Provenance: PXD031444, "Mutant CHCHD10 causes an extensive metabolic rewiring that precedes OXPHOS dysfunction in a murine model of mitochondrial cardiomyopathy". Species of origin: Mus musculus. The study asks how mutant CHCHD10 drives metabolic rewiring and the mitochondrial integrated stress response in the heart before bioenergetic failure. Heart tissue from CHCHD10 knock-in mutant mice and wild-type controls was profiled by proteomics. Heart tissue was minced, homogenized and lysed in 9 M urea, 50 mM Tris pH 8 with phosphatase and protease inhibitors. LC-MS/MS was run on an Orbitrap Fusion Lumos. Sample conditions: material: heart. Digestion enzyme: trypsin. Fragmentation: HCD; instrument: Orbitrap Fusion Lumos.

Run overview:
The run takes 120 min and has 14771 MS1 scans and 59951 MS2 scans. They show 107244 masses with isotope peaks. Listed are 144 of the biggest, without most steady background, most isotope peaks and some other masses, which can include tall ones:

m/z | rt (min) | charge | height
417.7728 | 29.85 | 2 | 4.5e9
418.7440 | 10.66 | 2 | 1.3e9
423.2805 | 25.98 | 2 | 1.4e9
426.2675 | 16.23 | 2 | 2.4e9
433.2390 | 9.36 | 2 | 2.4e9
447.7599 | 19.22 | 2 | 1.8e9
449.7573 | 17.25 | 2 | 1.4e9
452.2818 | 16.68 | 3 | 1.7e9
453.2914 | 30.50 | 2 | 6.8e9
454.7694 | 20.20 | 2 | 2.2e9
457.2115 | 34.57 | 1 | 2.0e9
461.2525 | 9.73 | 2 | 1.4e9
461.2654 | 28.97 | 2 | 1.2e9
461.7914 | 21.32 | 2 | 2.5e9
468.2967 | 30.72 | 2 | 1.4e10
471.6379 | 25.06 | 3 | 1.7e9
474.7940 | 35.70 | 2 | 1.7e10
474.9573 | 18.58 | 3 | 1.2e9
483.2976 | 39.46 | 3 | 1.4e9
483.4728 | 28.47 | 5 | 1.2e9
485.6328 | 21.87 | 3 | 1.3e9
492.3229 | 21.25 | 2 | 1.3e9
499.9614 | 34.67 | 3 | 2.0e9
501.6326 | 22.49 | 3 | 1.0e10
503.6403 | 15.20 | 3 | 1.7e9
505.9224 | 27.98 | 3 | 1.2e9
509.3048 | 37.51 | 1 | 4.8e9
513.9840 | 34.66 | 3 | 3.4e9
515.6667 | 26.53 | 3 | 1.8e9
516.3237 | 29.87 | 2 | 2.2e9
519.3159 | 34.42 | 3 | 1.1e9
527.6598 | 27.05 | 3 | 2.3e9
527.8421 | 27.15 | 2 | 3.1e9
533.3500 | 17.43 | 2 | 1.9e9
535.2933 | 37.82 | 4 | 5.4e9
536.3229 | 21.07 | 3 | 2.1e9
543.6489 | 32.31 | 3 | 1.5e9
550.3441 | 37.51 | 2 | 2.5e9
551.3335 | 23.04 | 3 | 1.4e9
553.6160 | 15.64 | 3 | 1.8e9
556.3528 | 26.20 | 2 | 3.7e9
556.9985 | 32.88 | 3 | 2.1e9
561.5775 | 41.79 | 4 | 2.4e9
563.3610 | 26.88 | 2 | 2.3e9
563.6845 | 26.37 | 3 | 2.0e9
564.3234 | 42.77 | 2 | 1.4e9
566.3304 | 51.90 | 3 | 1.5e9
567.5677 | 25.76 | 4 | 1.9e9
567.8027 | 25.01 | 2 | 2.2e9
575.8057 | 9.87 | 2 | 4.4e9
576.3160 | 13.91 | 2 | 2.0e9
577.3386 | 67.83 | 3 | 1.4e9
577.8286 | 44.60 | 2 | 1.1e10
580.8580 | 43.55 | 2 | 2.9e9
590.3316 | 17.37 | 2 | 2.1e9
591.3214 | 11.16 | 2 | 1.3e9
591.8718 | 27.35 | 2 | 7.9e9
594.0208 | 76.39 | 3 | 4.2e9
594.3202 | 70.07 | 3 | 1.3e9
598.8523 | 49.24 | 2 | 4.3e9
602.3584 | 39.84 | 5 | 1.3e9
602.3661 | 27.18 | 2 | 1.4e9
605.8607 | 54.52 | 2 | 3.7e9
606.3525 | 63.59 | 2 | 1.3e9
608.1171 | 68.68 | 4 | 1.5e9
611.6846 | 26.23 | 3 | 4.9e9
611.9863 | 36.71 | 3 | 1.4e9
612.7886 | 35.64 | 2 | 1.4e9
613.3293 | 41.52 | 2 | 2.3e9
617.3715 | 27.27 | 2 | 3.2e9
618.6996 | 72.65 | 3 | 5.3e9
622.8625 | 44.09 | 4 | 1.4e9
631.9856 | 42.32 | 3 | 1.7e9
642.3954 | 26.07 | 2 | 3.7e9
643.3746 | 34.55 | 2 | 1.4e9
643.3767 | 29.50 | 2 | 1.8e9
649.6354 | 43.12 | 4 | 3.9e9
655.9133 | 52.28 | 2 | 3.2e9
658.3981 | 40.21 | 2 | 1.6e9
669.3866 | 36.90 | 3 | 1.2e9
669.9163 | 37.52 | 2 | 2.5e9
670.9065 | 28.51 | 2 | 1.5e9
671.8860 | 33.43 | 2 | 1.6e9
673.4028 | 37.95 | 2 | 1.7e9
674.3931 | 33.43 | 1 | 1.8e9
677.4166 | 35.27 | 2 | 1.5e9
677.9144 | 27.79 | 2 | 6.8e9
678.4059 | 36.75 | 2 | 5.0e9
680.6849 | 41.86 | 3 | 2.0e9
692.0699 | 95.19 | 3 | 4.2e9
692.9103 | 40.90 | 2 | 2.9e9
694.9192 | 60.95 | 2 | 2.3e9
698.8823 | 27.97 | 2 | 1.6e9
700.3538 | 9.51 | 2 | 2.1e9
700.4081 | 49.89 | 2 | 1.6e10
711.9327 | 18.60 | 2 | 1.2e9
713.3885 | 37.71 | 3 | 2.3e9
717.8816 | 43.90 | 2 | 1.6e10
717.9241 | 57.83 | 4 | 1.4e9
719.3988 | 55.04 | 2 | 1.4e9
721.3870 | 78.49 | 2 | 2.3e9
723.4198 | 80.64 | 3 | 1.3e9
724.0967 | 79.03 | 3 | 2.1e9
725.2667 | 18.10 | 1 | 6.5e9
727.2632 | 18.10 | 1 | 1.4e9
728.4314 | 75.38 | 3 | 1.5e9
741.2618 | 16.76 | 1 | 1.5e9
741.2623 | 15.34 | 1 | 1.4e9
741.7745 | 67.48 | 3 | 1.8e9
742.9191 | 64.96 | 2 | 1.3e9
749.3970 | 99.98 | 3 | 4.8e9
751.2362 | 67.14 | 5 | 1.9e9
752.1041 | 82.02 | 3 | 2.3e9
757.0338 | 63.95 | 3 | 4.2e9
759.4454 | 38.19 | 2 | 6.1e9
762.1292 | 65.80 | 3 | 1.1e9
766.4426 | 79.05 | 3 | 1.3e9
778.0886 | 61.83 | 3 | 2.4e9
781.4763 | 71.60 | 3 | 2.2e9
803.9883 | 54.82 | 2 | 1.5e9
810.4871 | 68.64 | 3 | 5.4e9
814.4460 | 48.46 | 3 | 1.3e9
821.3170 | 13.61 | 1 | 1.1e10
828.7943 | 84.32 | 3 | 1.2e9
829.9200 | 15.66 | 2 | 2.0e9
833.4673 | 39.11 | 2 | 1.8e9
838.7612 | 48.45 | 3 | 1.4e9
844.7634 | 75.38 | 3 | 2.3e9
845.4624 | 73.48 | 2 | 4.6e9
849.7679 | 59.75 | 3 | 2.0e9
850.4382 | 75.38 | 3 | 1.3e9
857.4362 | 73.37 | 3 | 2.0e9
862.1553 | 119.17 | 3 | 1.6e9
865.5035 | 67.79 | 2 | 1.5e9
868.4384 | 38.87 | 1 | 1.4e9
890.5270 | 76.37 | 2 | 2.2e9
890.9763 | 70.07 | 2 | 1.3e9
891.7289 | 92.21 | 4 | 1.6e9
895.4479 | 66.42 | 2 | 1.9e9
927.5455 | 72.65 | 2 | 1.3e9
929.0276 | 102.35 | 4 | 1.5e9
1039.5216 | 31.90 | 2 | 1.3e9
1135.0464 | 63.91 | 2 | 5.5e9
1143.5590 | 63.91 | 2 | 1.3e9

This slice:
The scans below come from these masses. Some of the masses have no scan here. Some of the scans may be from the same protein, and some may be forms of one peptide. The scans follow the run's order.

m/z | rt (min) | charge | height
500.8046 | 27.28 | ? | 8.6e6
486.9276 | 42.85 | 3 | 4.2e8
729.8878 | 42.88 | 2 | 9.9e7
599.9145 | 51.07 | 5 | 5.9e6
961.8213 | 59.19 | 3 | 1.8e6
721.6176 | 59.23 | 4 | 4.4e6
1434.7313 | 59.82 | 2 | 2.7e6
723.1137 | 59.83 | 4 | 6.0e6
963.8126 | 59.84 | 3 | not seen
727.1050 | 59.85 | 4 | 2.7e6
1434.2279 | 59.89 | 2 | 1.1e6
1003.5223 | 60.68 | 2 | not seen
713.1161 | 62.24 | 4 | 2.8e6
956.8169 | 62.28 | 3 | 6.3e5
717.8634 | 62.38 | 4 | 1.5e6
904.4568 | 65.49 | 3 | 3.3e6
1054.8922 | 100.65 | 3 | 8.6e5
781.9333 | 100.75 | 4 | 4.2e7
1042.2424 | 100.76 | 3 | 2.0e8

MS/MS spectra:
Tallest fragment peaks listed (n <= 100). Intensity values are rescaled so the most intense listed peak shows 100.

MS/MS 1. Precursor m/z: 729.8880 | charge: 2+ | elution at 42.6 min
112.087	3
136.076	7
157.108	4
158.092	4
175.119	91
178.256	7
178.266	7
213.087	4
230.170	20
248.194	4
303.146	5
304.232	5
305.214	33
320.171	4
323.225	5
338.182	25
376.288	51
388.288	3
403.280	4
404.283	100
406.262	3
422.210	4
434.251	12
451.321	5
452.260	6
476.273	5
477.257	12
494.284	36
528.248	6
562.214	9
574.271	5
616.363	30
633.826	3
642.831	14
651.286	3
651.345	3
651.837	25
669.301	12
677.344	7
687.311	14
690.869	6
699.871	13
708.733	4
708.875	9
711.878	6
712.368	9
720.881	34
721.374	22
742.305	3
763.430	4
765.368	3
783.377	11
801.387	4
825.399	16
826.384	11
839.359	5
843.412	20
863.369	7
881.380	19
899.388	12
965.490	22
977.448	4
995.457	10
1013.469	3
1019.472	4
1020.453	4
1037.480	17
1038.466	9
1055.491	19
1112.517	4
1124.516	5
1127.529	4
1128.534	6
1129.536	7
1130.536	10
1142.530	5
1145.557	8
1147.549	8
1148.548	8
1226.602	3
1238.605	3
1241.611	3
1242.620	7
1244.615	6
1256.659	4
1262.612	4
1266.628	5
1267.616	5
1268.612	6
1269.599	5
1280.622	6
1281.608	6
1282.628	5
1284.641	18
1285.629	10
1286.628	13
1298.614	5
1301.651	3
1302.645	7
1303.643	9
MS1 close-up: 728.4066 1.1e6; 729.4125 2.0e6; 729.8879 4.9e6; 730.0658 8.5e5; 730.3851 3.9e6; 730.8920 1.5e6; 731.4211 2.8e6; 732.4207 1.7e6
Leading candidate: (+304.21)-VPDFSDYRR - secure
Source protein: Cytochrome b-c1 complex subunit Rieske, mitochondrial (Uqcrfs1, Q9CR68)
Fragment ions: 175.119 y1 | 494.284 y3 | 843.412 y6 | 422.210 y6^2 | 1055.491 y8 | 528.248 y8^2 | 404.283 b1 | 616.363 b3 | 763.430 b4 | 965.490 b6 | 642.831 b8^2 | 157.108 y1-H2O | 158.092 y1-NH3 | 476.273 y3-H2O | 477.257 y3-NH3 | 825.399 y6-H2O | 826.384 y6-NH3 | 1037.480 y8-H2O | 1038.466 y8-NH3 | 633.826 b8-H2O^2 | 376.288 a1 | 720.881 precursor-H2O^2 | 721.374 precursor-NH3^2 | 213.087 PD internal | 320.171 YR internal | 562.214 PDFSD internal | 112.087 imm R-NH3 | 136.076 imm Y | 305.214 tag ion

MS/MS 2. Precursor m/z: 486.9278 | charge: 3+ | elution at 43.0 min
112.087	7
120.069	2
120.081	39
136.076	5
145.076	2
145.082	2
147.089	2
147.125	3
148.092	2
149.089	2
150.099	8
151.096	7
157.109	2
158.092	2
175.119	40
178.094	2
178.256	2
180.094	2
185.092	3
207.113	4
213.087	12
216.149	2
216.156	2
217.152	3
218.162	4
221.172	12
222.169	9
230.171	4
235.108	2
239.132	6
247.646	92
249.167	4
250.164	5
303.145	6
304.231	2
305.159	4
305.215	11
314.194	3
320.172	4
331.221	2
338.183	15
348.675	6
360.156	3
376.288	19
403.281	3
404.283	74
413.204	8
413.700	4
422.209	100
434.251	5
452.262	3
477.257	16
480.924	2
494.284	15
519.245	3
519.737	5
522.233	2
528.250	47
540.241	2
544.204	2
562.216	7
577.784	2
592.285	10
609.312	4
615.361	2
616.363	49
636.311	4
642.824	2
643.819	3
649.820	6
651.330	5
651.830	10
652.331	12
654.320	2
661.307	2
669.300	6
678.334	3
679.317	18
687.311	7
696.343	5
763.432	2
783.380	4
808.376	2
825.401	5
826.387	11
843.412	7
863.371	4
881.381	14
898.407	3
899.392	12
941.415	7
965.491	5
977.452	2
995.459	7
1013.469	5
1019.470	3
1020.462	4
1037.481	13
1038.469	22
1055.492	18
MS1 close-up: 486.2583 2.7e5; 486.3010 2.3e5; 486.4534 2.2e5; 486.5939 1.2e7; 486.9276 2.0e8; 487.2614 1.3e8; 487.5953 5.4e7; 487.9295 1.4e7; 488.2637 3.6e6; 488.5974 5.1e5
The same neutral mass as scan 1, in a different charge state and at about the same time. Shared peaks include scan 1's b4, b6, y1, y3, y6, y6^2, y8 and y8^2.
Leading candidate: (+304.21)-VPDFSDYRR - secure
Source protein: Cytochrome b-c1 complex subunit Rieske, mitochondrial (Uqcrfs1, Q9CR68)
Fragment ions: 175.119 y1 | 331.221 y2 | 494.284 y3 | 247.646 y3^2 | 609.312 y4 | 305.159 y4^2 | 696.343 y5 | 348.675 y5^2 | 843.412 y6 | 422.209 y6^2 | 1055.492 y8 | 528.250 y8^2 | 404.283 b1 | 616.363 b3 | 763.432 b4 | 965.491 b6 | 157.109 y1-H2O | 158.092 y1-NH3 | 314.194 y2-NH3 | 477.257 y3-NH3 | 239.132 y3-NH3^2 | 592.285 y4-NH3 | 678.334 y5-H2O | 679.317 y5-NH3 | 825.401 y6-H2O | 826.387 y6-NH3 | 413.204 y6-H2O^2 | 413.700 y6-NH3^2 | 941.415 y7-NH3 | 1037.481 y8-H2O | 1038.469 y8-NH3 | 519.245 y8-H2O^2 | 519.737 y8-NH3^2 | 376.288 a1 | 480.924 precursor-H2O^3 | 185.092 PD-CO internal | 207.113 FS-CO internal | 213.087 PD internal | 235.108 FS internal | 320.172 YR internal | 360.156 PDF internal | 522.233 SDYR internal | 562.216 PDFSD internal | 112.087 imm R-NH3 | 120.081 imm F | 136.076 imm Y | 305.215 tag ion

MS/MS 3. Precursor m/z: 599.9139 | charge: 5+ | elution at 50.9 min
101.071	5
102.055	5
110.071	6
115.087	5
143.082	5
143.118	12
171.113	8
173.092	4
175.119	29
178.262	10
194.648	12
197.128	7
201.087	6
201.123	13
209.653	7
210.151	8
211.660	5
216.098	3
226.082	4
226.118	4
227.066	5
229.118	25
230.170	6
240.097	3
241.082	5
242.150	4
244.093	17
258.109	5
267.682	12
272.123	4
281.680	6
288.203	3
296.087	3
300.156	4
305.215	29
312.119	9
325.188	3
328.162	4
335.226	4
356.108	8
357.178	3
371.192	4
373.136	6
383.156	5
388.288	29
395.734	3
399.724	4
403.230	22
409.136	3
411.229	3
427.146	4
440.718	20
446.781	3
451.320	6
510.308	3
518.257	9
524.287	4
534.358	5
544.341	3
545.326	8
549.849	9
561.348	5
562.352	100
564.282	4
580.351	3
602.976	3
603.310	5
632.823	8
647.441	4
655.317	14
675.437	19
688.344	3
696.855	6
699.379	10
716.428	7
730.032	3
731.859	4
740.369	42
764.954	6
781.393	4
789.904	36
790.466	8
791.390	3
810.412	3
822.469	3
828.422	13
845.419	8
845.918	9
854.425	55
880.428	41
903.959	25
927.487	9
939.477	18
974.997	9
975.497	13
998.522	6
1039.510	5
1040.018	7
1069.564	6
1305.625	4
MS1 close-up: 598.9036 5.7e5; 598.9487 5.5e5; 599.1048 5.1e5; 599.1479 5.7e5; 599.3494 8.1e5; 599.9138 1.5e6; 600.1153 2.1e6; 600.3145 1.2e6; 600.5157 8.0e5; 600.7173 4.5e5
Leading candidate: K(+304.21)EIDQEAAVEVSQLRDPQHDLDR - secure
Source protein: Cytochrome b-c1 complex subunit Rieske, mitochondrial (Uqcrfs1, Q9CR68)
Fragment ions: 175.119 y1 | 403.230 y3 | 518.257 y4 | 655.317 y5 | 328.162 y5^2 | 880.428 y7 | 440.718 y7^2 | 632.823 y10^2 | 696.855 y11^2 | 740.369 y12^2 | 789.904 y13^2 | 854.425 y14^2 | 903.959 y15^2 | 602.976 y15^3 | 939.477 y16^2 | 974.997 y17^2 | 1039.510 y18^2 | 562.352 b2 | 281.680 b2^2 | 675.437 b3 | 790.466 b4 | 395.734 b4^2 | 524.287 b6^2 | 688.344 y11-NH3^2 | 731.859 y12-NH3^2 | 781.393 y13-NH3^2 | 845.419 y14-H2O^2 | 845.918 y14-NH3^2 | 544.341 b2-H2O | 545.326 b2-NH3 | 534.358 a2 | 647.441 a3 | 115.087 AA-CO internal | 143.082 AA internal | 143.118 AV-CO internal | 171.113 AV internal | 173.092 EA-CO internal | 201.087 EA internal | 201.123 ID-CO internal | 216.098 SQ internal | 226.118 PQ internal | 229.118 ID internal | 240.097 QE-H2O internal | 242.150 QL internal | 244.093 DQ internal | 258.109 QE internal | 272.123 EAA internal | 300.156 AVE internal | 357.178 IDQ internal | 371.192 EAAV internal | 373.136 DQE internal | 101.071 imm Q | 102.055 imm E | 110.071 imm H | 305.215 tag ion | 603.310 y15^3 13C | 975.497 y17^2 13C | 1040.018 y18^2 13C

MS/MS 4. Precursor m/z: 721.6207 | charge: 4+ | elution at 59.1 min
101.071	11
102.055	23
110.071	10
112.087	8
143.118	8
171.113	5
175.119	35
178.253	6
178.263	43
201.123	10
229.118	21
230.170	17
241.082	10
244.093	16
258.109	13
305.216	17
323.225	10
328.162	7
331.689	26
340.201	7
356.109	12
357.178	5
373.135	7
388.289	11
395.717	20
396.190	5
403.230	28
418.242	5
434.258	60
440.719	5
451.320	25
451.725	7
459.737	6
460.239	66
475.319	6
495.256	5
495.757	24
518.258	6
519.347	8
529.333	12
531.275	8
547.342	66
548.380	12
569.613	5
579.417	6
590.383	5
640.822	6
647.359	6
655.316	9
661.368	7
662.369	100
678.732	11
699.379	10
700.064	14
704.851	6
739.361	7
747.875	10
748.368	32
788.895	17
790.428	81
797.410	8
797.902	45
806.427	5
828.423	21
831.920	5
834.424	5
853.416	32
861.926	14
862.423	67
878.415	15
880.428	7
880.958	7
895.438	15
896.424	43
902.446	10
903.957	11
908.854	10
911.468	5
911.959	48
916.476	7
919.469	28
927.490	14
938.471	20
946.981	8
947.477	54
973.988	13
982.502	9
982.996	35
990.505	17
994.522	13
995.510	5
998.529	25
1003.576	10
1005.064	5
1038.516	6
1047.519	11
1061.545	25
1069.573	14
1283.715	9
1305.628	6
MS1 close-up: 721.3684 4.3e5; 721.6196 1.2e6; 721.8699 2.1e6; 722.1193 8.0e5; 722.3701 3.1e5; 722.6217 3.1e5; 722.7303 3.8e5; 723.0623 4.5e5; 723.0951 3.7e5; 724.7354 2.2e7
Against scan 3, the neutral mass is about 112.08 Da lighter. Shared peaks include scan 3's y1, y3, y4, y5 and y5^2. Shifted by that mass, divided by the ion's charge: scan 3's y11^2 to 640.822 (y10^2 here).
Leading candidate: (+304.21)-EIDQEAAVEVSQLRDP(+15.99)QHDLDR - favoured
Source protein: Cytochrome b-c1 complex subunit Rieske, mitochondrial (Uqcrfs1, Q9CR68), if the peptide is right
Fragment ions: 175.119 y1 | 403.230 y3 | 518.258 y4 | 655.316 y5 | 328.162 y5^2 | 896.424 y7 | 640.822 y10^2 | 704.851 y11^2 | 748.368 y12^2 | 797.902 y13^2 | 862.423 y14^2 | 911.959 y15^2 | 947.477 y16^2 | 982.996 y17^2 | 1047.519 y18^2 | 434.258 b1 | 547.342 b2 | 662.369 b3 | 790.428 b4 | 919.469 b5 | 990.505 b6 | 1061.545 b7 | 994.522 b15^2 | 878.415 y7-H2O | 739.361 y12-H2O^2 | 788.895 y13-H2O^2 | 853.416 y14-H2O^2 | 938.471 y16-H2O^2 | 973.988 y17-H2O^2 | 1038.516 y18-H2O^2 | 529.333 b2-H2O | 902.446 b5-NH3 | 519.347 a2 | 143.118 AV-CO internal | 171.113 AV internal | 201.123 ID-CO internal | 229.118 ID internal | 244.093 DQ internal | 258.109 QE internal | 357.178 IDQ internal | 373.135 DQE internal | 101.071 imm Q | 102.055 imm E | 110.071 imm H | 112.087 imm R-NH3 | 305.216 tag ion

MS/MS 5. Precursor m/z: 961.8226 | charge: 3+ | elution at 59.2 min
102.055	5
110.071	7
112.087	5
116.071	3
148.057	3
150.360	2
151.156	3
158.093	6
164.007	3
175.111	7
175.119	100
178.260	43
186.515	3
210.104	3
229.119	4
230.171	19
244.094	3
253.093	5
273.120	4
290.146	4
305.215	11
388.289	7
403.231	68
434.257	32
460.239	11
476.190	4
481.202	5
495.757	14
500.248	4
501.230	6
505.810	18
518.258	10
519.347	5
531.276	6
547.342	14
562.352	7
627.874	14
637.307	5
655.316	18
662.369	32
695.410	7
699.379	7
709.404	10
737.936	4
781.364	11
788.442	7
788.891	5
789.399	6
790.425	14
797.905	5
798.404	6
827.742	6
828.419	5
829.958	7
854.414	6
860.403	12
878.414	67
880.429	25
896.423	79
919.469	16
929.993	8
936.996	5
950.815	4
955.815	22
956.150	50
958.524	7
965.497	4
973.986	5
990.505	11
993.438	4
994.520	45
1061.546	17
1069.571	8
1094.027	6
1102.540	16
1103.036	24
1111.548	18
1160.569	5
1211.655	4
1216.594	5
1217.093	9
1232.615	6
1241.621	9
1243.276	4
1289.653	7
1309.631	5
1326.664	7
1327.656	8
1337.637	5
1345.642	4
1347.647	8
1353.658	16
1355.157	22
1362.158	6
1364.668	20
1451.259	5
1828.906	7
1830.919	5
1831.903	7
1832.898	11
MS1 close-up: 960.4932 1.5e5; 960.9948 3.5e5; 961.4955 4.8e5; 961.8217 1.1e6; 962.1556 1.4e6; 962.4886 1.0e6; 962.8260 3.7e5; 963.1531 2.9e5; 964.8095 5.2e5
Compared with scan 3, this peptide measures about 112.09 Da lighter. The peaks in common include scan 3's y1, y3, y4 and y5.
Leading candidate: (+304.21)-EIDQEAAVEVSQLRDP(+15.99)QHDLDR - favoured
Source protein: Cytochrome b-c1 complex subunit Rieske, mitochondrial (Uqcrfs1, Q9CR68), if the peptide is right
Fragment ions: 175.119 y1 | 290.146 y2 | 403.231 y3 | 518.258 y4 | 655.316 y5 | 896.423 y7 | 797.905 y13^2 | 1111.548 y19^2 | 434.257 b1 | 547.342 b2 | 662.369 b3 | 790.425 b4 | 919.469 b5 | 990.505 b6 | 1061.546 b7 | 1289.653 b9 | 936.996 b14^2 | 994.520 b15^2 | 1355.157 b21^2 | 158.093 y1-NH3 | 273.120 y2-NH3 | 500.248 y4-H2O | 501.230 y4-NH3 | 637.307 y5-H2O | 878.414 y7-H2O | 993.438 y8-H2O | 788.891 y13-H2O^2 | 973.986 y17-H2O^2 | 1102.540 y19-H2O^2 | 1103.036 y19-NH3^2 | 1216.594 y21-H2O^2 | 1217.093 y21-NH3^2 | 519.347 a2 | 955.815 precursor-H2O^3 | 956.150 precursor-NH3^3 | 229.119 ID internal | 244.094 DQ internal | 253.093 HD internal | 481.202 HDLD internal | 102.055 imm E | 110.071 imm H | 112.087 imm R-NH3 | 305.215 tag ion | 789.399 y13-H2O^2 13C | 798.404 y13^2 13C

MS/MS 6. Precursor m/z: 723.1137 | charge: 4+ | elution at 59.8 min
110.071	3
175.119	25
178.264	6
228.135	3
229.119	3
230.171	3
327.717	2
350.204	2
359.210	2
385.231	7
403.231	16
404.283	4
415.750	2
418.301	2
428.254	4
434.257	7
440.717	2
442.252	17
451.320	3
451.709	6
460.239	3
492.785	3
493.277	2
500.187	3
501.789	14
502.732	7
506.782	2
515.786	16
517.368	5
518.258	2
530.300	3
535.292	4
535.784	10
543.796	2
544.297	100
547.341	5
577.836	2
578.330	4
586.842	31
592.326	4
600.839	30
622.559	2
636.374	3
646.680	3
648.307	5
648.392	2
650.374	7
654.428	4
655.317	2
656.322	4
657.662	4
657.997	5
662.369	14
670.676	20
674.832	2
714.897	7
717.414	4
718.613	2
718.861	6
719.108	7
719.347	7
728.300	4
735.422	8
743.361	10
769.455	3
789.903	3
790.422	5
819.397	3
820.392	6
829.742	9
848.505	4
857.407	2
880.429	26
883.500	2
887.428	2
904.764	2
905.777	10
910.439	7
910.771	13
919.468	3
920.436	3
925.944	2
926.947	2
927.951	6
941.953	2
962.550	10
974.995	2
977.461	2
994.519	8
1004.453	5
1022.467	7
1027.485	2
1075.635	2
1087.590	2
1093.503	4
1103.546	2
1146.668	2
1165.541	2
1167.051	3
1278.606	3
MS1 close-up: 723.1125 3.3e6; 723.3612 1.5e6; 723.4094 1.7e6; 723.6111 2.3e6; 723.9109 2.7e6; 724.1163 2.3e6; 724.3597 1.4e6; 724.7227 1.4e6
Against scan 3, the neutral mass is about 106.11 Da lighter. Recurring here: that scan's y1, y3, y4, y5, y7, y7^2 and y13^2.
Leading candidate: (+304.21)-EIDQEAAVEVSQLRDPQHDLDR plus a sodium ion in place of a proton (+21.982 Da), site not determined - probable
Source protein: Cytochrome b-c1 complex subunit Rieske, mitochondrial (Uqcrfs1, Q9CR68)
Fragment ions: 175.119 y1 | 403.231 y3 | 518.258 y4 | 655.317 y5 | 880.429 y7 | 440.717 y7^2 | 789.903 y13^2 | 657.662 y17^3 | 743.361 y19^3 | 819.397 y21^3 | 434.257 b1 | 547.341 b2 | 662.369 b3 | 790.422 b4 | 919.468 b5 | 829.742 b19^3 | 905.777 b21^3 | 941.953 y16-NH3^2 | 718.613 precursor-H2O^4 | 718.861 precursor-NH3^4 | 428.254 VSQL internal | 110.071 imm H | 657.997 y17^3 13C | 719.108 precursor-NH3^4 13C

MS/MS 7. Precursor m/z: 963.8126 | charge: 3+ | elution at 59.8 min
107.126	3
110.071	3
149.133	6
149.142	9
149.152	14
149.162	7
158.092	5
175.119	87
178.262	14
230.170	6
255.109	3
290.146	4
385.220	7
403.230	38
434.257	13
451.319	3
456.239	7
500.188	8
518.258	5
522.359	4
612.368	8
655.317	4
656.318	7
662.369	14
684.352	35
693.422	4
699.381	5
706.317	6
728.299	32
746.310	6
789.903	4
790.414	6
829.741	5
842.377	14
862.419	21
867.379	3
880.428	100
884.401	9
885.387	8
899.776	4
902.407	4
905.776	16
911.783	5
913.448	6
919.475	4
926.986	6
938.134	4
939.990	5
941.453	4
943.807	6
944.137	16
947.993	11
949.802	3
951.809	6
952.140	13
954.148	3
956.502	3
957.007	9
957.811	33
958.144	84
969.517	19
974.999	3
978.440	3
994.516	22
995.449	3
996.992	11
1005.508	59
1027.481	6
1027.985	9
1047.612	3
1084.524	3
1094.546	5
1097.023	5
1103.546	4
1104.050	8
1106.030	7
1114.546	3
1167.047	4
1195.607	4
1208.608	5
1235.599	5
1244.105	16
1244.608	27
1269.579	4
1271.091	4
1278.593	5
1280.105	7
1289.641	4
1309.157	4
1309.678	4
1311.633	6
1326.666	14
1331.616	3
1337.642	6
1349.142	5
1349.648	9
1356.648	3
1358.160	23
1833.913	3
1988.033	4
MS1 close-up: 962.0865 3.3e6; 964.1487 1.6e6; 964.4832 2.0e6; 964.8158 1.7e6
Same neutral mass as scan 6, at another charge and at about the same time. Shared peaks include that scan's b3, b5, y1, y3, y4, y5, y7 and y13^2.
Leading candidate: (+304.21)-EIDQEAAVEVSQLRDPQHDLDR, carrying a sodium ion in place of a proton (+21.982 Da) at an undetermined site - probable
Source protein: Cytochrome b-c1 complex subunit Rieske, mitochondrial (Uqcrfs1, Q9CR68)
Fragment ions: 175.119 y1 | 290.146 y2 | 403.230 y3 | 518.258 y4 | 655.317 y5 | 880.428 y7 | 995.449 y8 | 789.903 y13^2 | 1114.546 y19^2 | 434.257 b1 | 662.369 b3 | 919.475 b5 | 1311.633 b9 | 947.993 b14^2 | 1005.508 b15^2 | 1244.105 b19^2 | 1358.160 b21^2 | 158.092 y1-NH3 | 385.220 y3-H2O | 862.419 y7-H2O | 1106.030 y19-NH3^2 | 996.992 b15-NH3^2 | 1235.599 b19-NH3^2 | 1349.648 b21-NH3^2 | 957.811 precursor-H2O^3 | 958.144 precursor-NH3^3 | 706.317 PQHDLD internal | 110.071 imm H | 1244.608 b19^2 13C

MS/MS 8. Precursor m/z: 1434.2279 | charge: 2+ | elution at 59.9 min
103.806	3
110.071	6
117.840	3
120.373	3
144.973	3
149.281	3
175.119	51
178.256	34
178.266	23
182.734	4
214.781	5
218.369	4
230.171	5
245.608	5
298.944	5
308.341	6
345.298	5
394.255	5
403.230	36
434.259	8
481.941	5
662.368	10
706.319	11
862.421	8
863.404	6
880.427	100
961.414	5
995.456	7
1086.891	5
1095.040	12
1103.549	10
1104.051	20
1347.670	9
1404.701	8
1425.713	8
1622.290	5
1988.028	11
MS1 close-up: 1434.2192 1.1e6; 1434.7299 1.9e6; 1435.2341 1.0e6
Relative to scan 7, this peptide measures about 21.97 Da lighter. Recurring here: that scan's b1, b3, y1, y3, y7 and y8. Shifted by that mass, divided by the ion's charge: that scan's y19^2 to 1103.549.
Leading candidate: (+304.21)-EIDQEAAVEVSQLRDPQHDLDR - probable
Source protein: Cytochrome b-c1 complex subunit Rieske, mitochondrial (Uqcrfs1, Q9CR68)
Fragment ions: 175.119 y1 | 403.230 y3 | 880.427 y7 | 995.456 y8 | 1103.549 y19^2 | 434.259 b1 | 662.368 b3 | 1988.028 b15 | 862.421 y7-H2O | 863.404 y7-NH3 | 1095.040 y19-NH3^2 | 1425.713 precursor-NH3^2 | 706.319 PQHDLD internal | 110.071 imm H | 1104.051 y19^2 13C

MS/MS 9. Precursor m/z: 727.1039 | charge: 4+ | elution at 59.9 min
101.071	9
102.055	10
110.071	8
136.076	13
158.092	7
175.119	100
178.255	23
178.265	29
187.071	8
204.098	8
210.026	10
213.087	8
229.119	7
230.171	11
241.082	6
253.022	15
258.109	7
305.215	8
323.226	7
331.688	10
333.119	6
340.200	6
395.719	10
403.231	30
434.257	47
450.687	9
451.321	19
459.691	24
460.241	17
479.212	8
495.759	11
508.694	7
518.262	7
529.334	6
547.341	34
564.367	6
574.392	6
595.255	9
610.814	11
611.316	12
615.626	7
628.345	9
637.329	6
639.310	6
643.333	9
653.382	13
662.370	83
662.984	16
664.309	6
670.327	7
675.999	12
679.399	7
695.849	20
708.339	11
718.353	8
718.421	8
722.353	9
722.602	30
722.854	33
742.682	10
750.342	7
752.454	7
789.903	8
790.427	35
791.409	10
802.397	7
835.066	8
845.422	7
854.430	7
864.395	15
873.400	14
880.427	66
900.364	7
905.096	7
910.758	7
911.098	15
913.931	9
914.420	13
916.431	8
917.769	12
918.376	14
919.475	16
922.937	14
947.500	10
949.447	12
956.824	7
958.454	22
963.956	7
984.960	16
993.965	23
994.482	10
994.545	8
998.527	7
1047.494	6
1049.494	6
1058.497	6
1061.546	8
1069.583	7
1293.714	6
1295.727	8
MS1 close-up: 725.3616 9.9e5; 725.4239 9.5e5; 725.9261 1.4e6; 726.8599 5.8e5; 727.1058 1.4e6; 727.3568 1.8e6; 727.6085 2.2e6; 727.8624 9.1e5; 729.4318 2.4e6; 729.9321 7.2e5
Relative to scan 8, this peptide measures about 37.95 Da heavier. Shared peaks include scan 8's b1, b3, y1, y3 and y7.
Leading candidate: (+304.21)-EIDQEAAVEVSQLRDPQHDLDR plus a calcium ion in place of two protons (+37.947 Da), site not determined - probable
Source protein: Cytochrome b-c1 complex subunit Rieske, mitochondrial (Uqcrfs1, Q9CR68)
Fragment ions: 175.119 y1 | 403.231 y3 | 518.262 y4 | 880.427 y7 | 595.255 y9^2 | 873.400 y14^2 | 922.937 y15^2 | 615.626 y15^3 | 958.454 y16^2 | 639.310 y16^3 | 993.965 y17^2 | 662.984 y17^3 | 1058.497 y18^2 | 434.257 b1 | 547.341 b2 | 662.370 b3 | 790.427 b4 | 919.475 b5 | 1061.546 b7 | 835.066 b19^3 | 911.098 b21^3 | 158.092 y1-NH3 | 508.694 y8-NH3^2 | 750.342 y12-H2O^2 | 864.395 y14-H2O^2 | 913.931 y15-H2O^2 | 914.420 y15-NH3^2 | 949.447 y16-H2O^2 | 984.960 y17-H2O^2 | 1049.494 y18-H2O^2 | 529.334 b2-H2O | 722.602 precursor-H2O^4 | 722.854 precursor-NH3^4 | 229.119 ID internal | 258.109 QE internal | 101.071 imm Q | 102.055 imm E | 110.071 imm H | 305.215 tag ion

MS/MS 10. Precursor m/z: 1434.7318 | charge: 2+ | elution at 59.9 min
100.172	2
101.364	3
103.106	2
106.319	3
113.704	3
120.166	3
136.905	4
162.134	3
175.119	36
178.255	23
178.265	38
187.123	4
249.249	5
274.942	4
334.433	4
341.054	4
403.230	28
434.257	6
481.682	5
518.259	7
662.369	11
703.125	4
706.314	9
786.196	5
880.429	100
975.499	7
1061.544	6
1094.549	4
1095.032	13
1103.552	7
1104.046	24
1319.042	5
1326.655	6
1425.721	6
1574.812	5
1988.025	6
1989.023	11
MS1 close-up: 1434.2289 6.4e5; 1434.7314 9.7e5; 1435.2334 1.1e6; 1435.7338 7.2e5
Leading candidate: (+304.21)-EIDQEAAVEVSQLRDPQHDLDR picked at isotope +1 - probable
Source protein: Cytochrome b-c1 complex subunit Rieske, mitochondrial (Uqcrfs1, Q9CR68)
Fragment ions: 175.119 y1 | 403.230 y3 | 518.259 y4 | 880.429 y7 | 1103.552 y19^2 | 434.257 b1 | 662.369 b3 | 1061.544 b7 | 1988.025 b15 | 1094.549 y19-H2O^2 | 1095.032 y19-NH3^2 | 1425.721 precursor-NH3^2 | 706.314 PQHDLD internal | 1104.046 y19^2 13C | 1989.023 b15 13C

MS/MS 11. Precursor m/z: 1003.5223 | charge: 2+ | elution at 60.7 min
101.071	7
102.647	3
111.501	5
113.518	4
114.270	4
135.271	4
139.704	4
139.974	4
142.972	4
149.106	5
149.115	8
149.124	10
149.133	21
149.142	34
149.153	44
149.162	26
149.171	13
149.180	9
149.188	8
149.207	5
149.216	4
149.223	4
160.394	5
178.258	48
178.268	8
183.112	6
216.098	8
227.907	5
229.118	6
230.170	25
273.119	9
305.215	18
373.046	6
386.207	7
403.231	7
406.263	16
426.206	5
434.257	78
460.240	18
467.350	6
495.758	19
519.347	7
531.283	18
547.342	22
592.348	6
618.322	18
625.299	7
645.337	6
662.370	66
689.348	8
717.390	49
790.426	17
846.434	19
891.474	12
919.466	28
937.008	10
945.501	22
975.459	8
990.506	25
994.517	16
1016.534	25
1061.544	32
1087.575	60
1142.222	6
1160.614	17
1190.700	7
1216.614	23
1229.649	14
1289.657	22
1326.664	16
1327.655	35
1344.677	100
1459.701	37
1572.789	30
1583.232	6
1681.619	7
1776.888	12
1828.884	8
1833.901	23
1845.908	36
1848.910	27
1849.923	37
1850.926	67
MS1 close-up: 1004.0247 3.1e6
Compared with scan 7, this peptide measures about 883.39 Da lighter. Shared peaks include that scan's b1, b3 and b5.
Leading candidate: (+304.21)-EIDQEAAVEVSQLRD - secure
Source protein: Cytochrome b-c1 complex subunit Rieske, mitochondrial (Uqcrfs1, Q9CR68)
Fragment ions: 403.231 y3 | 618.322 y5 | 717.390 y6 | 846.434 y7 | 945.501 y8 | 1016.534 y9 | 1087.575 y10 | 1216.614 y11 | 1344.677 y12 | 1459.701 y13 | 1572.789 y14 | 434.257 b1 | 547.342 b2 | 662.370 b3 | 790.426 b4 | 919.466 b5 | 990.506 b6 | 1061.544 b7 | 1160.614 b8 | 1289.657 b9 | 937.008 b14^2 | 273.119 y2-NH3 | 386.207 y3-NH3 | 1326.664 y12-H2O | 1327.655 y12-NH3 | 406.263 a1 | 519.347 a2 | 891.474 a5 | 994.517 precursor-H2O^2 | 216.098 SQ internal | 229.118 ID internal | 101.071 imm Q | 305.215 tag ion

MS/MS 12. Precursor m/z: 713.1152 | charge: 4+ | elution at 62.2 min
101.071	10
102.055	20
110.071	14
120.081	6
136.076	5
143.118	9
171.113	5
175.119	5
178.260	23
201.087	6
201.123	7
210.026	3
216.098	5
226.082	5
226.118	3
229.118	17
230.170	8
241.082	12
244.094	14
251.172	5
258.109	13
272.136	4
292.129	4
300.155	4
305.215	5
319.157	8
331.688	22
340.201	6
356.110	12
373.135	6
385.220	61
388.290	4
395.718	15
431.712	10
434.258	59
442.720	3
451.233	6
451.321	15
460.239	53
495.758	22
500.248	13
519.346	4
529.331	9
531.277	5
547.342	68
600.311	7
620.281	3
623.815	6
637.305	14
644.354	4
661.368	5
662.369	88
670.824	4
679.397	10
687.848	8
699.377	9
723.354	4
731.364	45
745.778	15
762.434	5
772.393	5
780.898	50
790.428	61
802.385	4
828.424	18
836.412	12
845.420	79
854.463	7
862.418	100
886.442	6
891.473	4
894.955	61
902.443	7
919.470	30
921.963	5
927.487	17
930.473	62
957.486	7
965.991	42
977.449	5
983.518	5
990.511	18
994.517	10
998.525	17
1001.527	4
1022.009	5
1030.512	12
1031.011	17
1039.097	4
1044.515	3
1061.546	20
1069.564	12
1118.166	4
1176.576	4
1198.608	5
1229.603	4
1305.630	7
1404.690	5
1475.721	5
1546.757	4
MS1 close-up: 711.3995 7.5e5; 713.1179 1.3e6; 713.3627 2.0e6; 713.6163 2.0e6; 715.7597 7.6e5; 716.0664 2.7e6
Relative to scan 8, the neutral mass is about 18.01 Da lighter. Recurring here: that scan's b1, b3 and y1. Moved by the same mass: scan 8's y3 to 385.220, y7 to 862.418, y8 to 977.449.
Leading candidate: (+304.21)-EIDQEAAVEVSQLRDPQHDLD(-18.01)R - probable
Source protein: Cytochrome b-c1 complex subunit Rieske, mitochondrial (Uqcrfs1, Q9CR68)
Fragment ions: 175.119 y1 | 272.136 y2 | 385.220 y3 | 500.248 y4 | 637.305 y5 | 319.157 y5^2 | 862.418 y7 | 431.712 y7^2 | 977.449 y8 | 623.815 y10^2 | 687.848 y11^2 | 731.364 y12^2 | 780.898 y13^2 | 845.420 y14^2 | 894.955 y15^2 | 930.473 y16^2 | 965.991 y17^2 | 1030.512 y18^2 | 434.258 b1 | 547.342 b2 | 662.369 b3 | 790.428 b4 | 919.470 b5 | 990.511 b6 | 1061.546 b7 | 994.517 b15^2 | 620.281 y5-NH3 | 1229.603 y10-NH3 | 772.393 y13-NH3^2 | 836.412 y14-H2O^2 | 886.442 y15-NH3^2 | 921.963 y16-NH3^2 | 957.486 y17-NH3^2 | 1022.009 y18-NH3^2 | 529.331 b2-H2O | 644.354 b3-H2O | 902.443 b5-NH3 | 1044.515 b7-NH3 | 519.346 a2 | 762.434 a4 | 891.473 a5 | 143.118 AV-CO internal | 171.113 AV internal | 201.087 EA internal | 201.123 ID-CO internal | 216.098 SQ internal | 226.118 PQ internal | 229.118 ID internal | 244.094 DQ internal | 258.109 QE internal | 300.155 AVE internal | 373.135 DQE internal | 101.071 imm Q | 102.055 imm E | 110.071 imm H | 305.215 tag ion | 1031.011 y18^2 13C

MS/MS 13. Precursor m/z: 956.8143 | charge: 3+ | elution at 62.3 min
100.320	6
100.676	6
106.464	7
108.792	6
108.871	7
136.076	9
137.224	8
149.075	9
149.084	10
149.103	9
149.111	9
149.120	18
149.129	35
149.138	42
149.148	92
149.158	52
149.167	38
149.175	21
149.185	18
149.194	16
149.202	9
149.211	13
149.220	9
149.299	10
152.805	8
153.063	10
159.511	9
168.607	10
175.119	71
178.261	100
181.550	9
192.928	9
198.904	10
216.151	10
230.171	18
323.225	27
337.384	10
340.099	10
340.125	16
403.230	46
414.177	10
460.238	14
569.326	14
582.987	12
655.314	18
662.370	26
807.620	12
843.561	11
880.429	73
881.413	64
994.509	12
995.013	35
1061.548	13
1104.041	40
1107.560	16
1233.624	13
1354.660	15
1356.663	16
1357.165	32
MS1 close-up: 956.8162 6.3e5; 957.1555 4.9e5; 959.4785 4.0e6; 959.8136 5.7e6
Compared with scan 8, the neutral mass is about 0.98 Da heavier. The peaks in common include that scan's b3, y1, y3 and y7. Shifted by that mass, divided by the ion's charge: scan 8's y19^2 to 1104.041.
Leading candidate: (+304.21)-EIDQEAAVEVSQ(+0.98)LRDPQHDLDR - uncertain / (+304.21)-EIDQEAAVEVSQLRDPQ(+0.98)HDLDR - outside chance
Localization is not certain.
Source protein: Cytochrome b-c1 complex subunit Rieske, mitochondrial (Uqcrfs1, Q9CR68), if the peptide is right
Fragment ions (top candidate): 175.119 y1 | 403.230 y3 | 655.314 y5 | 880.429 y7 | 1104.041 y19^2 | 662.370 b3 | 1061.548 b7 | 995.013 b15^2 | 1107.560 b17^2 | 1233.624 b19^2

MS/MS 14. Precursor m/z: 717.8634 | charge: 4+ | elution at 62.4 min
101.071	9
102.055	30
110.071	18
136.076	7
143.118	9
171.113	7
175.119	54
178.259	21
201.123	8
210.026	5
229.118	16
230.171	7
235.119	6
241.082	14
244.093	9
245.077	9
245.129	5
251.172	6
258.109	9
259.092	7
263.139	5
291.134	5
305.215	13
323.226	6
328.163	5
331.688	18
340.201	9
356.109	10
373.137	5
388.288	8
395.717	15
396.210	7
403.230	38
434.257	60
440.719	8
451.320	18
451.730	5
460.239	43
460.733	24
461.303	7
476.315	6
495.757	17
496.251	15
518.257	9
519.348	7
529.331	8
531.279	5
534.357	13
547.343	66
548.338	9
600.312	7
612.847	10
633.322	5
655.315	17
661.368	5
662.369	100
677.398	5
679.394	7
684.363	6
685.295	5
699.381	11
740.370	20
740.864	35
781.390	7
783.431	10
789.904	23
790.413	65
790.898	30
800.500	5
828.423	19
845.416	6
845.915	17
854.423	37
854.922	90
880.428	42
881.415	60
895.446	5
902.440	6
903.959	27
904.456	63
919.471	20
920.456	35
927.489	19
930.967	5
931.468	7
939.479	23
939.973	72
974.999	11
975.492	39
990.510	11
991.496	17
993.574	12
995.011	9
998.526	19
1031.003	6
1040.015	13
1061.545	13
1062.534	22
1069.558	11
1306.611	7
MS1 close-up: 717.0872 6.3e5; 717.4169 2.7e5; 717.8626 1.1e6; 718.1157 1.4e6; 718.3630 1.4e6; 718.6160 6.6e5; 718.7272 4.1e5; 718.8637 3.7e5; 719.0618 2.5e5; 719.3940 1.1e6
Leading candidate: (+304.21)-EIDQEAAVEVSQ(+0.98)LRDPQHDLDR - uncertain / (+304.21)-EIDQ(+0.98)EAAVEVSQLRDPQHDLDR - outside chance / (+304.21)-EIDQEAAVEVSQLRDPQ(+0.98)HDLDR - outside chance
Localization is not certain.
Source protein: Cytochrome b-c1 complex subunit Rieske, mitochondrial (Uqcrfs1, Q9CR68), if the peptide is right
Fragment ions (top candidate): 175.119 y1 | 403.230 y3 | 518.257 y4 | 655.315 y5 | 328.163 y5^2 | 880.428 y7 | 440.719 y7^2 | 740.864 y12^2 | 854.922 y14^2 | 904.456 y15^2 | 939.973 y16^2 | 975.492 y17^2 | 1040.015 y18^2 | 434.257 b1 | 547.343 b2 | 662.369 b3 | 919.471 b5 | 990.510 b6 | 1061.545 b7 | 995.011 b15^2 | 781.390 y13-H2O^2 | 845.915 y14-H2O^2 | 895.446 y15-H2O^2 | 930.967 y16-H2O^2 | 931.468 y16-NH3^2 | 1031.003 y18-H2O^2 | 529.331 b2-H2O | 902.440 b5-NH3 | 519.348 a2 | 143.118 AV-CO internal | 171.113 AV internal | 201.123 ID-CO internal | 229.118 ID internal | 244.093 DQ internal | 258.109 QE internal | 373.137 DQE internal | 101.071 imm Q | 102.055 imm E | 110.071 imm H | 305.215 tag ion

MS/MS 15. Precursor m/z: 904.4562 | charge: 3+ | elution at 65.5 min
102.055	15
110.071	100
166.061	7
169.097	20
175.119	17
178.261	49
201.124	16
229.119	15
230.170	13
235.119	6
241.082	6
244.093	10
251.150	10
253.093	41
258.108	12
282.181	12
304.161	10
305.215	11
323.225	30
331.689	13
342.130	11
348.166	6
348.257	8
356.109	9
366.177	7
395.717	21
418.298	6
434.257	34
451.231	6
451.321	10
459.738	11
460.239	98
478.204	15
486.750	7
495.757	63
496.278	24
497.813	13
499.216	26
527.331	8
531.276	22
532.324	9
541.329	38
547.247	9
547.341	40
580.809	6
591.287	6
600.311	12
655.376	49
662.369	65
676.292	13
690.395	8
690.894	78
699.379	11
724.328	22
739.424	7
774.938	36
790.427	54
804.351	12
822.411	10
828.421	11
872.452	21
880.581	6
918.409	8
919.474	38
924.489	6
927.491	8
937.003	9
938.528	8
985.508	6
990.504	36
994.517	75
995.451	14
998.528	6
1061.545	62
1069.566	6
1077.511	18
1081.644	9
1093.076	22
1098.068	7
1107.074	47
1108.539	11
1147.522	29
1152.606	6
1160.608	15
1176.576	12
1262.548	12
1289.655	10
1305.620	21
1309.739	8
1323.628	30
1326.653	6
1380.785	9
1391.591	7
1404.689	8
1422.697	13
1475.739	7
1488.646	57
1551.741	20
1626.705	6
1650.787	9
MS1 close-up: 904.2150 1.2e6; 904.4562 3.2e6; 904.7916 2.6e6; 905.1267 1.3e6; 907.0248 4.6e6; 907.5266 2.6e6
Compared with scan 8, this peptide measures about 156.09 Da lighter. Shared peaks include scan 8's b1 and b3. Shifted by that mass: that scan's y7 to 724.328 (y6 here).
Leading candidate: (+304.21)-EIDQEAAVEVSQLRDPQHDLD - secure
Source protein: Cytochrome b-c1 complex subunit Rieske, mitochondrial (Uqcrfs1, Q9CR68)
Fragment ions: 499.216 y4 | 724.328 y6 | 995.451 y8 | 1108.539 y9 | 1323.628 y11 | 1422.697 y12 | 1551.741 y13 | 434.257 b1 | 547.341 b2 | 662.369 b3 | 790.427 b4 | 919.474 b5 | 990.504 b6 | 1061.545 b7 | 1160.608 b8 | 1289.655 b9 | 937.003 b14^2 | 994.517 b15^2 | 1107.074 b17^2 | 229.119 y2-H2O | 1305.620 y11-H2O | 1404.689 y12-H2O | 985.508 b15-H2O^2 | 1098.068 b17-H2O^2 | 366.177 HDL internal | 478.204 DPQH internal | 591.287 PQHDL internal | 102.055 imm E | 110.071 imm H | 305.215 tag ion

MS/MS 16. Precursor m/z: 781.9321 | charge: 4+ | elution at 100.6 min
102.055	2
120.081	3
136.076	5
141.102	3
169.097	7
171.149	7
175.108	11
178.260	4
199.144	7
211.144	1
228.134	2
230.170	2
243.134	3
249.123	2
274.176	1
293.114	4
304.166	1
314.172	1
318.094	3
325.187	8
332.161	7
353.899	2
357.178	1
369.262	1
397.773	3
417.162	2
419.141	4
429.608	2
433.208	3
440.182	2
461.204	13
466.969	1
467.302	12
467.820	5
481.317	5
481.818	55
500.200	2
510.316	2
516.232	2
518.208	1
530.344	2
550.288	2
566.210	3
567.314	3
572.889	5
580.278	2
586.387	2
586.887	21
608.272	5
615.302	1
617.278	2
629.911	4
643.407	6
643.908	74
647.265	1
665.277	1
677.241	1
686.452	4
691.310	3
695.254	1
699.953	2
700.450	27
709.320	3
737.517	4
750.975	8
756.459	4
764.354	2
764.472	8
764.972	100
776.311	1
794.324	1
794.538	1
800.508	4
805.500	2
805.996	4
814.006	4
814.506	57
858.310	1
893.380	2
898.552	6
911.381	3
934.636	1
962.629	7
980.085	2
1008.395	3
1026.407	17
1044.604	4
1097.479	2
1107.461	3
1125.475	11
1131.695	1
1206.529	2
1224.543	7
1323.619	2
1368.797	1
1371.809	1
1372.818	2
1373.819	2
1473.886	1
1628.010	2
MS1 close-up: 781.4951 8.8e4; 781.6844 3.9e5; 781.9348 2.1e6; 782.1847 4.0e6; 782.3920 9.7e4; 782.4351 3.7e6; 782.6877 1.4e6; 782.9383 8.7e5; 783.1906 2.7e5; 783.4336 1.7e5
Leading candidate: (+304.21)-K(+304.21)GPAPLNLEVPAYEFTSDDVVVVG - secure
Source protein: Cytochrome b-c1 complex subunit Rieske, mitochondrial (Uqcrfs1, Q9CR68)
Fragment ions: 175.108 y2 | 274.176 y3 | 737.517 b1 | 369.262 b1^2 | 794.538 b2 | 397.773 b2^2 | 962.629 b4 | 481.818 b4^2 | 530.344 b5^2 | 586.887 b6^2 | 643.908 b7^2 | 700.450 b8^2 | 764.972 b9^2 | 1628.010 b10 | 814.506 b10^2 | 898.552 b12^2 | 980.085 b13^2 | 1044.604 b14^2 | 756.459 b9-NH3^2 | 805.500 b10-H2O^2 | 805.996 b10-NH3^2 | 934.636 a4 | 141.102 PA-CO internal | 169.097 PA internal | 171.149 VV-CO internal | 199.144 VV internal | 211.144 PL internal | 228.134 LN internal | 243.134 LE internal | 249.123 FT internal | 293.114 YE internal | 314.172 DVV internal | 318.094 SDD internal | 325.187 PLN internal | 332.161 PAY internal | 357.178 NLE internal | 417.162 SDDV internal | 419.141 TSDD internal | 440.182 YEF internal | 461.204 PAYE internal | 567.314 PLNLE internal | 608.272 PAYEF internal | 709.320 PAYEFT internal | 102.055 imm E | 120.081 imm F | 136.076 imm Y

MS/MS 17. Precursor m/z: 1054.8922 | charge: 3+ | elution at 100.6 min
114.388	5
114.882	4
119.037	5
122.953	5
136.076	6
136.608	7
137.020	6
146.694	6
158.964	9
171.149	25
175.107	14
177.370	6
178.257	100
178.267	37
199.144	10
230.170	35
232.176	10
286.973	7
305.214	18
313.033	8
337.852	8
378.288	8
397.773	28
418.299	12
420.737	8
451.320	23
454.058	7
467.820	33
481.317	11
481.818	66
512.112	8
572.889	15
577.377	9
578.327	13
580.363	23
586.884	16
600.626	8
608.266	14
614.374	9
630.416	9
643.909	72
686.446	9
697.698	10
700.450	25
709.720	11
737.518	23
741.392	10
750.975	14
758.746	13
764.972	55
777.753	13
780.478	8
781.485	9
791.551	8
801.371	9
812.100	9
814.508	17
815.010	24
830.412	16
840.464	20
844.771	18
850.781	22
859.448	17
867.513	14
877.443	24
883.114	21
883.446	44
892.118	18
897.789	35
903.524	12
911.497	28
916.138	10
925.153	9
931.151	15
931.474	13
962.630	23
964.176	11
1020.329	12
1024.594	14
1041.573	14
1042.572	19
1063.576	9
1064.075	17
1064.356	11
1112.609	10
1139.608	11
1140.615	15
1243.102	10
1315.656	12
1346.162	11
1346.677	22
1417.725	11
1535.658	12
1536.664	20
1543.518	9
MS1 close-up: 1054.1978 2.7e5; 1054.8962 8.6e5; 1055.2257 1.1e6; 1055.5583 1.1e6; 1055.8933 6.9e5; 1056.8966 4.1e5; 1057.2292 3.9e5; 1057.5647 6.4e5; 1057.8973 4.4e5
Leading candidate: (+304.21)-K(+304.21)GPAPLNLEVPAYEFTSDDVVVVG with a calcium ion in place of two protons (+37.947 Da); the site is not settled - uncertain
Source protein: Cytochrome b-c1 complex subunit Rieske, mitochondrial (Uqcrfs1, Q9CR68), if the peptide is right
Fragment ions: 175.107 y2 | 1535.658 y14 | 737.518 b1 | 397.773 b2^2 | 962.630 b4 | 481.818 b4^2 | 586.884 b6^2 | 643.909 b7^2 | 700.450 b8^2 | 764.972 b9^2 | 814.508 b10^2 | 1063.576 b14^2 | 136.076 imm Y | 305.214 tag ion | 815.010 b10^2 13C | 1064.075 b14^2 13C | 1536.664 y14 13C

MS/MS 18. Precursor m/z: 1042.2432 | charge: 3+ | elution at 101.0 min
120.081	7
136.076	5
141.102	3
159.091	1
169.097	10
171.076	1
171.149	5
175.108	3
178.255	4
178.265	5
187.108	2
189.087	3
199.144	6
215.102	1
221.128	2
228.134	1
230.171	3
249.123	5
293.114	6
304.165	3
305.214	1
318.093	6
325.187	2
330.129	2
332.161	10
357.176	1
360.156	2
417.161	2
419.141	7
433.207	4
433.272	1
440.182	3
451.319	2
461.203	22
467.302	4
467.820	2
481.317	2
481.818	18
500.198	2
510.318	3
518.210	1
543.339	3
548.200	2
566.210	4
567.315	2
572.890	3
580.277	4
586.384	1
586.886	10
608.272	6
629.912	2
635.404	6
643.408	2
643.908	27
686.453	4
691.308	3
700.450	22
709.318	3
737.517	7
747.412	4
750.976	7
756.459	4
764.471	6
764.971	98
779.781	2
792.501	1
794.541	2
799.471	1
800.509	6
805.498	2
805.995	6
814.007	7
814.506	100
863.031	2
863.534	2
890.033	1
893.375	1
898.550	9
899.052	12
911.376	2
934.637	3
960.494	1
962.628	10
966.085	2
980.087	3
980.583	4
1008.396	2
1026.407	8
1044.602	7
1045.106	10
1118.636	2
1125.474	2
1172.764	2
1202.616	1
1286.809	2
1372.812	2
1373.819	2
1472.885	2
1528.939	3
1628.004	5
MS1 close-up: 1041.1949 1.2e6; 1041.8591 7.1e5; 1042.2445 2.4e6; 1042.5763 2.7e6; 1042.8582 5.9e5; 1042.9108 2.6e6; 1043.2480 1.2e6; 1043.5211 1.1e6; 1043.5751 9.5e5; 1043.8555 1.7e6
The same neutral mass as scan 16, in a different charge state and at about the same time. The peaks in common include that scan's b8^2, b9^2, b10, b10^2, b12^2, b13^2, b14^2 and y2.
Leading candidate: (+304.21)-K(+304.21)GPAPLNLEVPAYEFTSDDVVVVG - secure
Source protein: Cytochrome b-c1 complex subunit Rieske, mitochondrial (Uqcrfs1, Q9CR68)
Fragment ions: 175.108 y2 | 737.517 b1 | 794.541 b2 | 962.628 b4 | 481.818 b4^2 | 1172.764 b6 | 586.886 b6^2 | 1286.809 b7 | 643.908 b7^2 | 700.450 b8^2 | 1528.939 b9 | 764.971 b9^2 | 1628.004 b10 | 814.506 b10^2 | 863.031 b11^2 | 898.550 b12^2 | 980.087 b13^2 | 1044.602 b14^2 | 756.459 b9-NH3^2 | 805.498 b10-H2O^2 | 805.995 b10-NH3^2 | 890.033 b12-NH3^2 | 934.637 a4 | 141.102 PA-CO internal | 169.097 PA internal | 171.076 TS-H2O internal | 171.149 VV-CO internal | 187.108 DV-CO internal | 189.087 TS internal | 199.144 VV internal | 215.102 DV internal | 221.128 FT-CO internal | 228.134 LN internal | 249.123 FT internal | 293.114 YE internal | 318.093 SDD internal | 325.187 PLN internal | 330.129 DDV internal | 332.161 PAY internal | 357.176 NLE internal | 417.161 SDDV internal | 419.141 TSDD internal | 440.182 YEF internal | 461.203 PAYE internal | 567.315 PLNLE internal | 608.272 PAYEF internal | 709.318 PAYEFT internal | 120.081 imm F | 136.076 imm Y | 305.214 tag ion | 863.534 b11^2 13C | 899.052 b12^2 13C | 980.583 b13^2 13C | 1045.106 b14^2 13C

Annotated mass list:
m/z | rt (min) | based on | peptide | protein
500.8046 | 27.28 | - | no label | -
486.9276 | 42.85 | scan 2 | (+304.21)-VPDFSDYRR | Uqcrfs1
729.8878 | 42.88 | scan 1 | (+304.21)-VPDFSDYRR | Uqcrfs1
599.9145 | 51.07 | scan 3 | K(+304.21)EIDQEAAVEVSQLRDPQHDLDR | Uqcrfs1
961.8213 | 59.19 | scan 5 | (+304.21)-EIDQEAAVEVSQLRDP(+15.99)QHDLDR (uncertain) | Uqcrfs1, if the peptide is right
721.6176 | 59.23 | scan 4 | (+304.21)-EIDQEAAVEVSQLRDP(+15.99)QHDLDR (uncertain) | Uqcrfs1, if the peptide is right
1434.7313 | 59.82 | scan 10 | (+304.21)-EIDQEAAVEVSQLRDPQHDLDR picked at isotope +1 | Uqcrfs1
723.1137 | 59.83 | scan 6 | (+304.21)-EIDQEAAVEVSQLRDPQHDLDR and a sodium ion in place of a proton (+21.982 Da), position not fixed by the fragments | Uqcrfs1
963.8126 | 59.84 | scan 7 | (+304.21)-EIDQEAAVEVSQLRDPQHDLDR, carrying a sodium ion in place of a proton (+21.982 Da) at an undetermined site | Uqcrfs1
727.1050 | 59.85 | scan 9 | (+304.21)-EIDQEAAVEVSQLRDPQHDLDR with a calcium ion in place of two protons (+37.947 Da); the site is not settled | Uqcrfs1
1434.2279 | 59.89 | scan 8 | (+304.21)-EIDQEAAVEVSQLRDPQHDLDR | Uqcrfs1
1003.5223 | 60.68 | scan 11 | (+304.21)-EIDQEAAVEVSQLRD | Uqcrfs1
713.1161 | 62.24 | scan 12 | (+304.21)-EIDQEAAVEVSQLRDPQHDLD(-18.01)R | Uqcrfs1
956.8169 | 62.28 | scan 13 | (+304.21)-EIDQEAAVEVSQ(+0.98)LRDPQHDLDR (uncertain) | Uqcrfs1, if the peptide is right
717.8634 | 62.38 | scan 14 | (+304.21)-EIDQEAAVEVSQ(+0.98)LRDPQHDLDR (only a guess) | Uqcrfs1, if the peptide is right
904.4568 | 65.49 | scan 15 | (+304.21)-EIDQEAAVEVSQLRDPQHDLD | Uqcrfs1
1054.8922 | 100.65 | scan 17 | (+304.21)-K(+304.21)GPAPLNLEVPAYEFTSDDVVVVG with a calcium ion in place of two protons (+37.947 Da); the site is not settled (only a guess) | Uqcrfs1, if the peptide is right
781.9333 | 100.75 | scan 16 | (+304.21)-K(+304.21)GPAPLNLEVPAYEFTSDDVVVVG | Uqcrfs1
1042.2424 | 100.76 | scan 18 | (+304.21)-K(+304.21)GPAPLNLEVPAYEFTSDDVVVVG | Uqcrfs1

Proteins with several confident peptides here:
- Scans 1, 2, 3, 6, 7, 8, 9, 10, 11, 12, 15, 16 and 18: 6 peptides of Cytochrome b-c1 complex subunit Rieske, mitochondrial (Uqcrfs1, Q9CR68). These scans cover residues 85-93, 182-204 and 251-274 of its 274 residues. Scans 4, 5, 13, 14 and 17 may belong here too.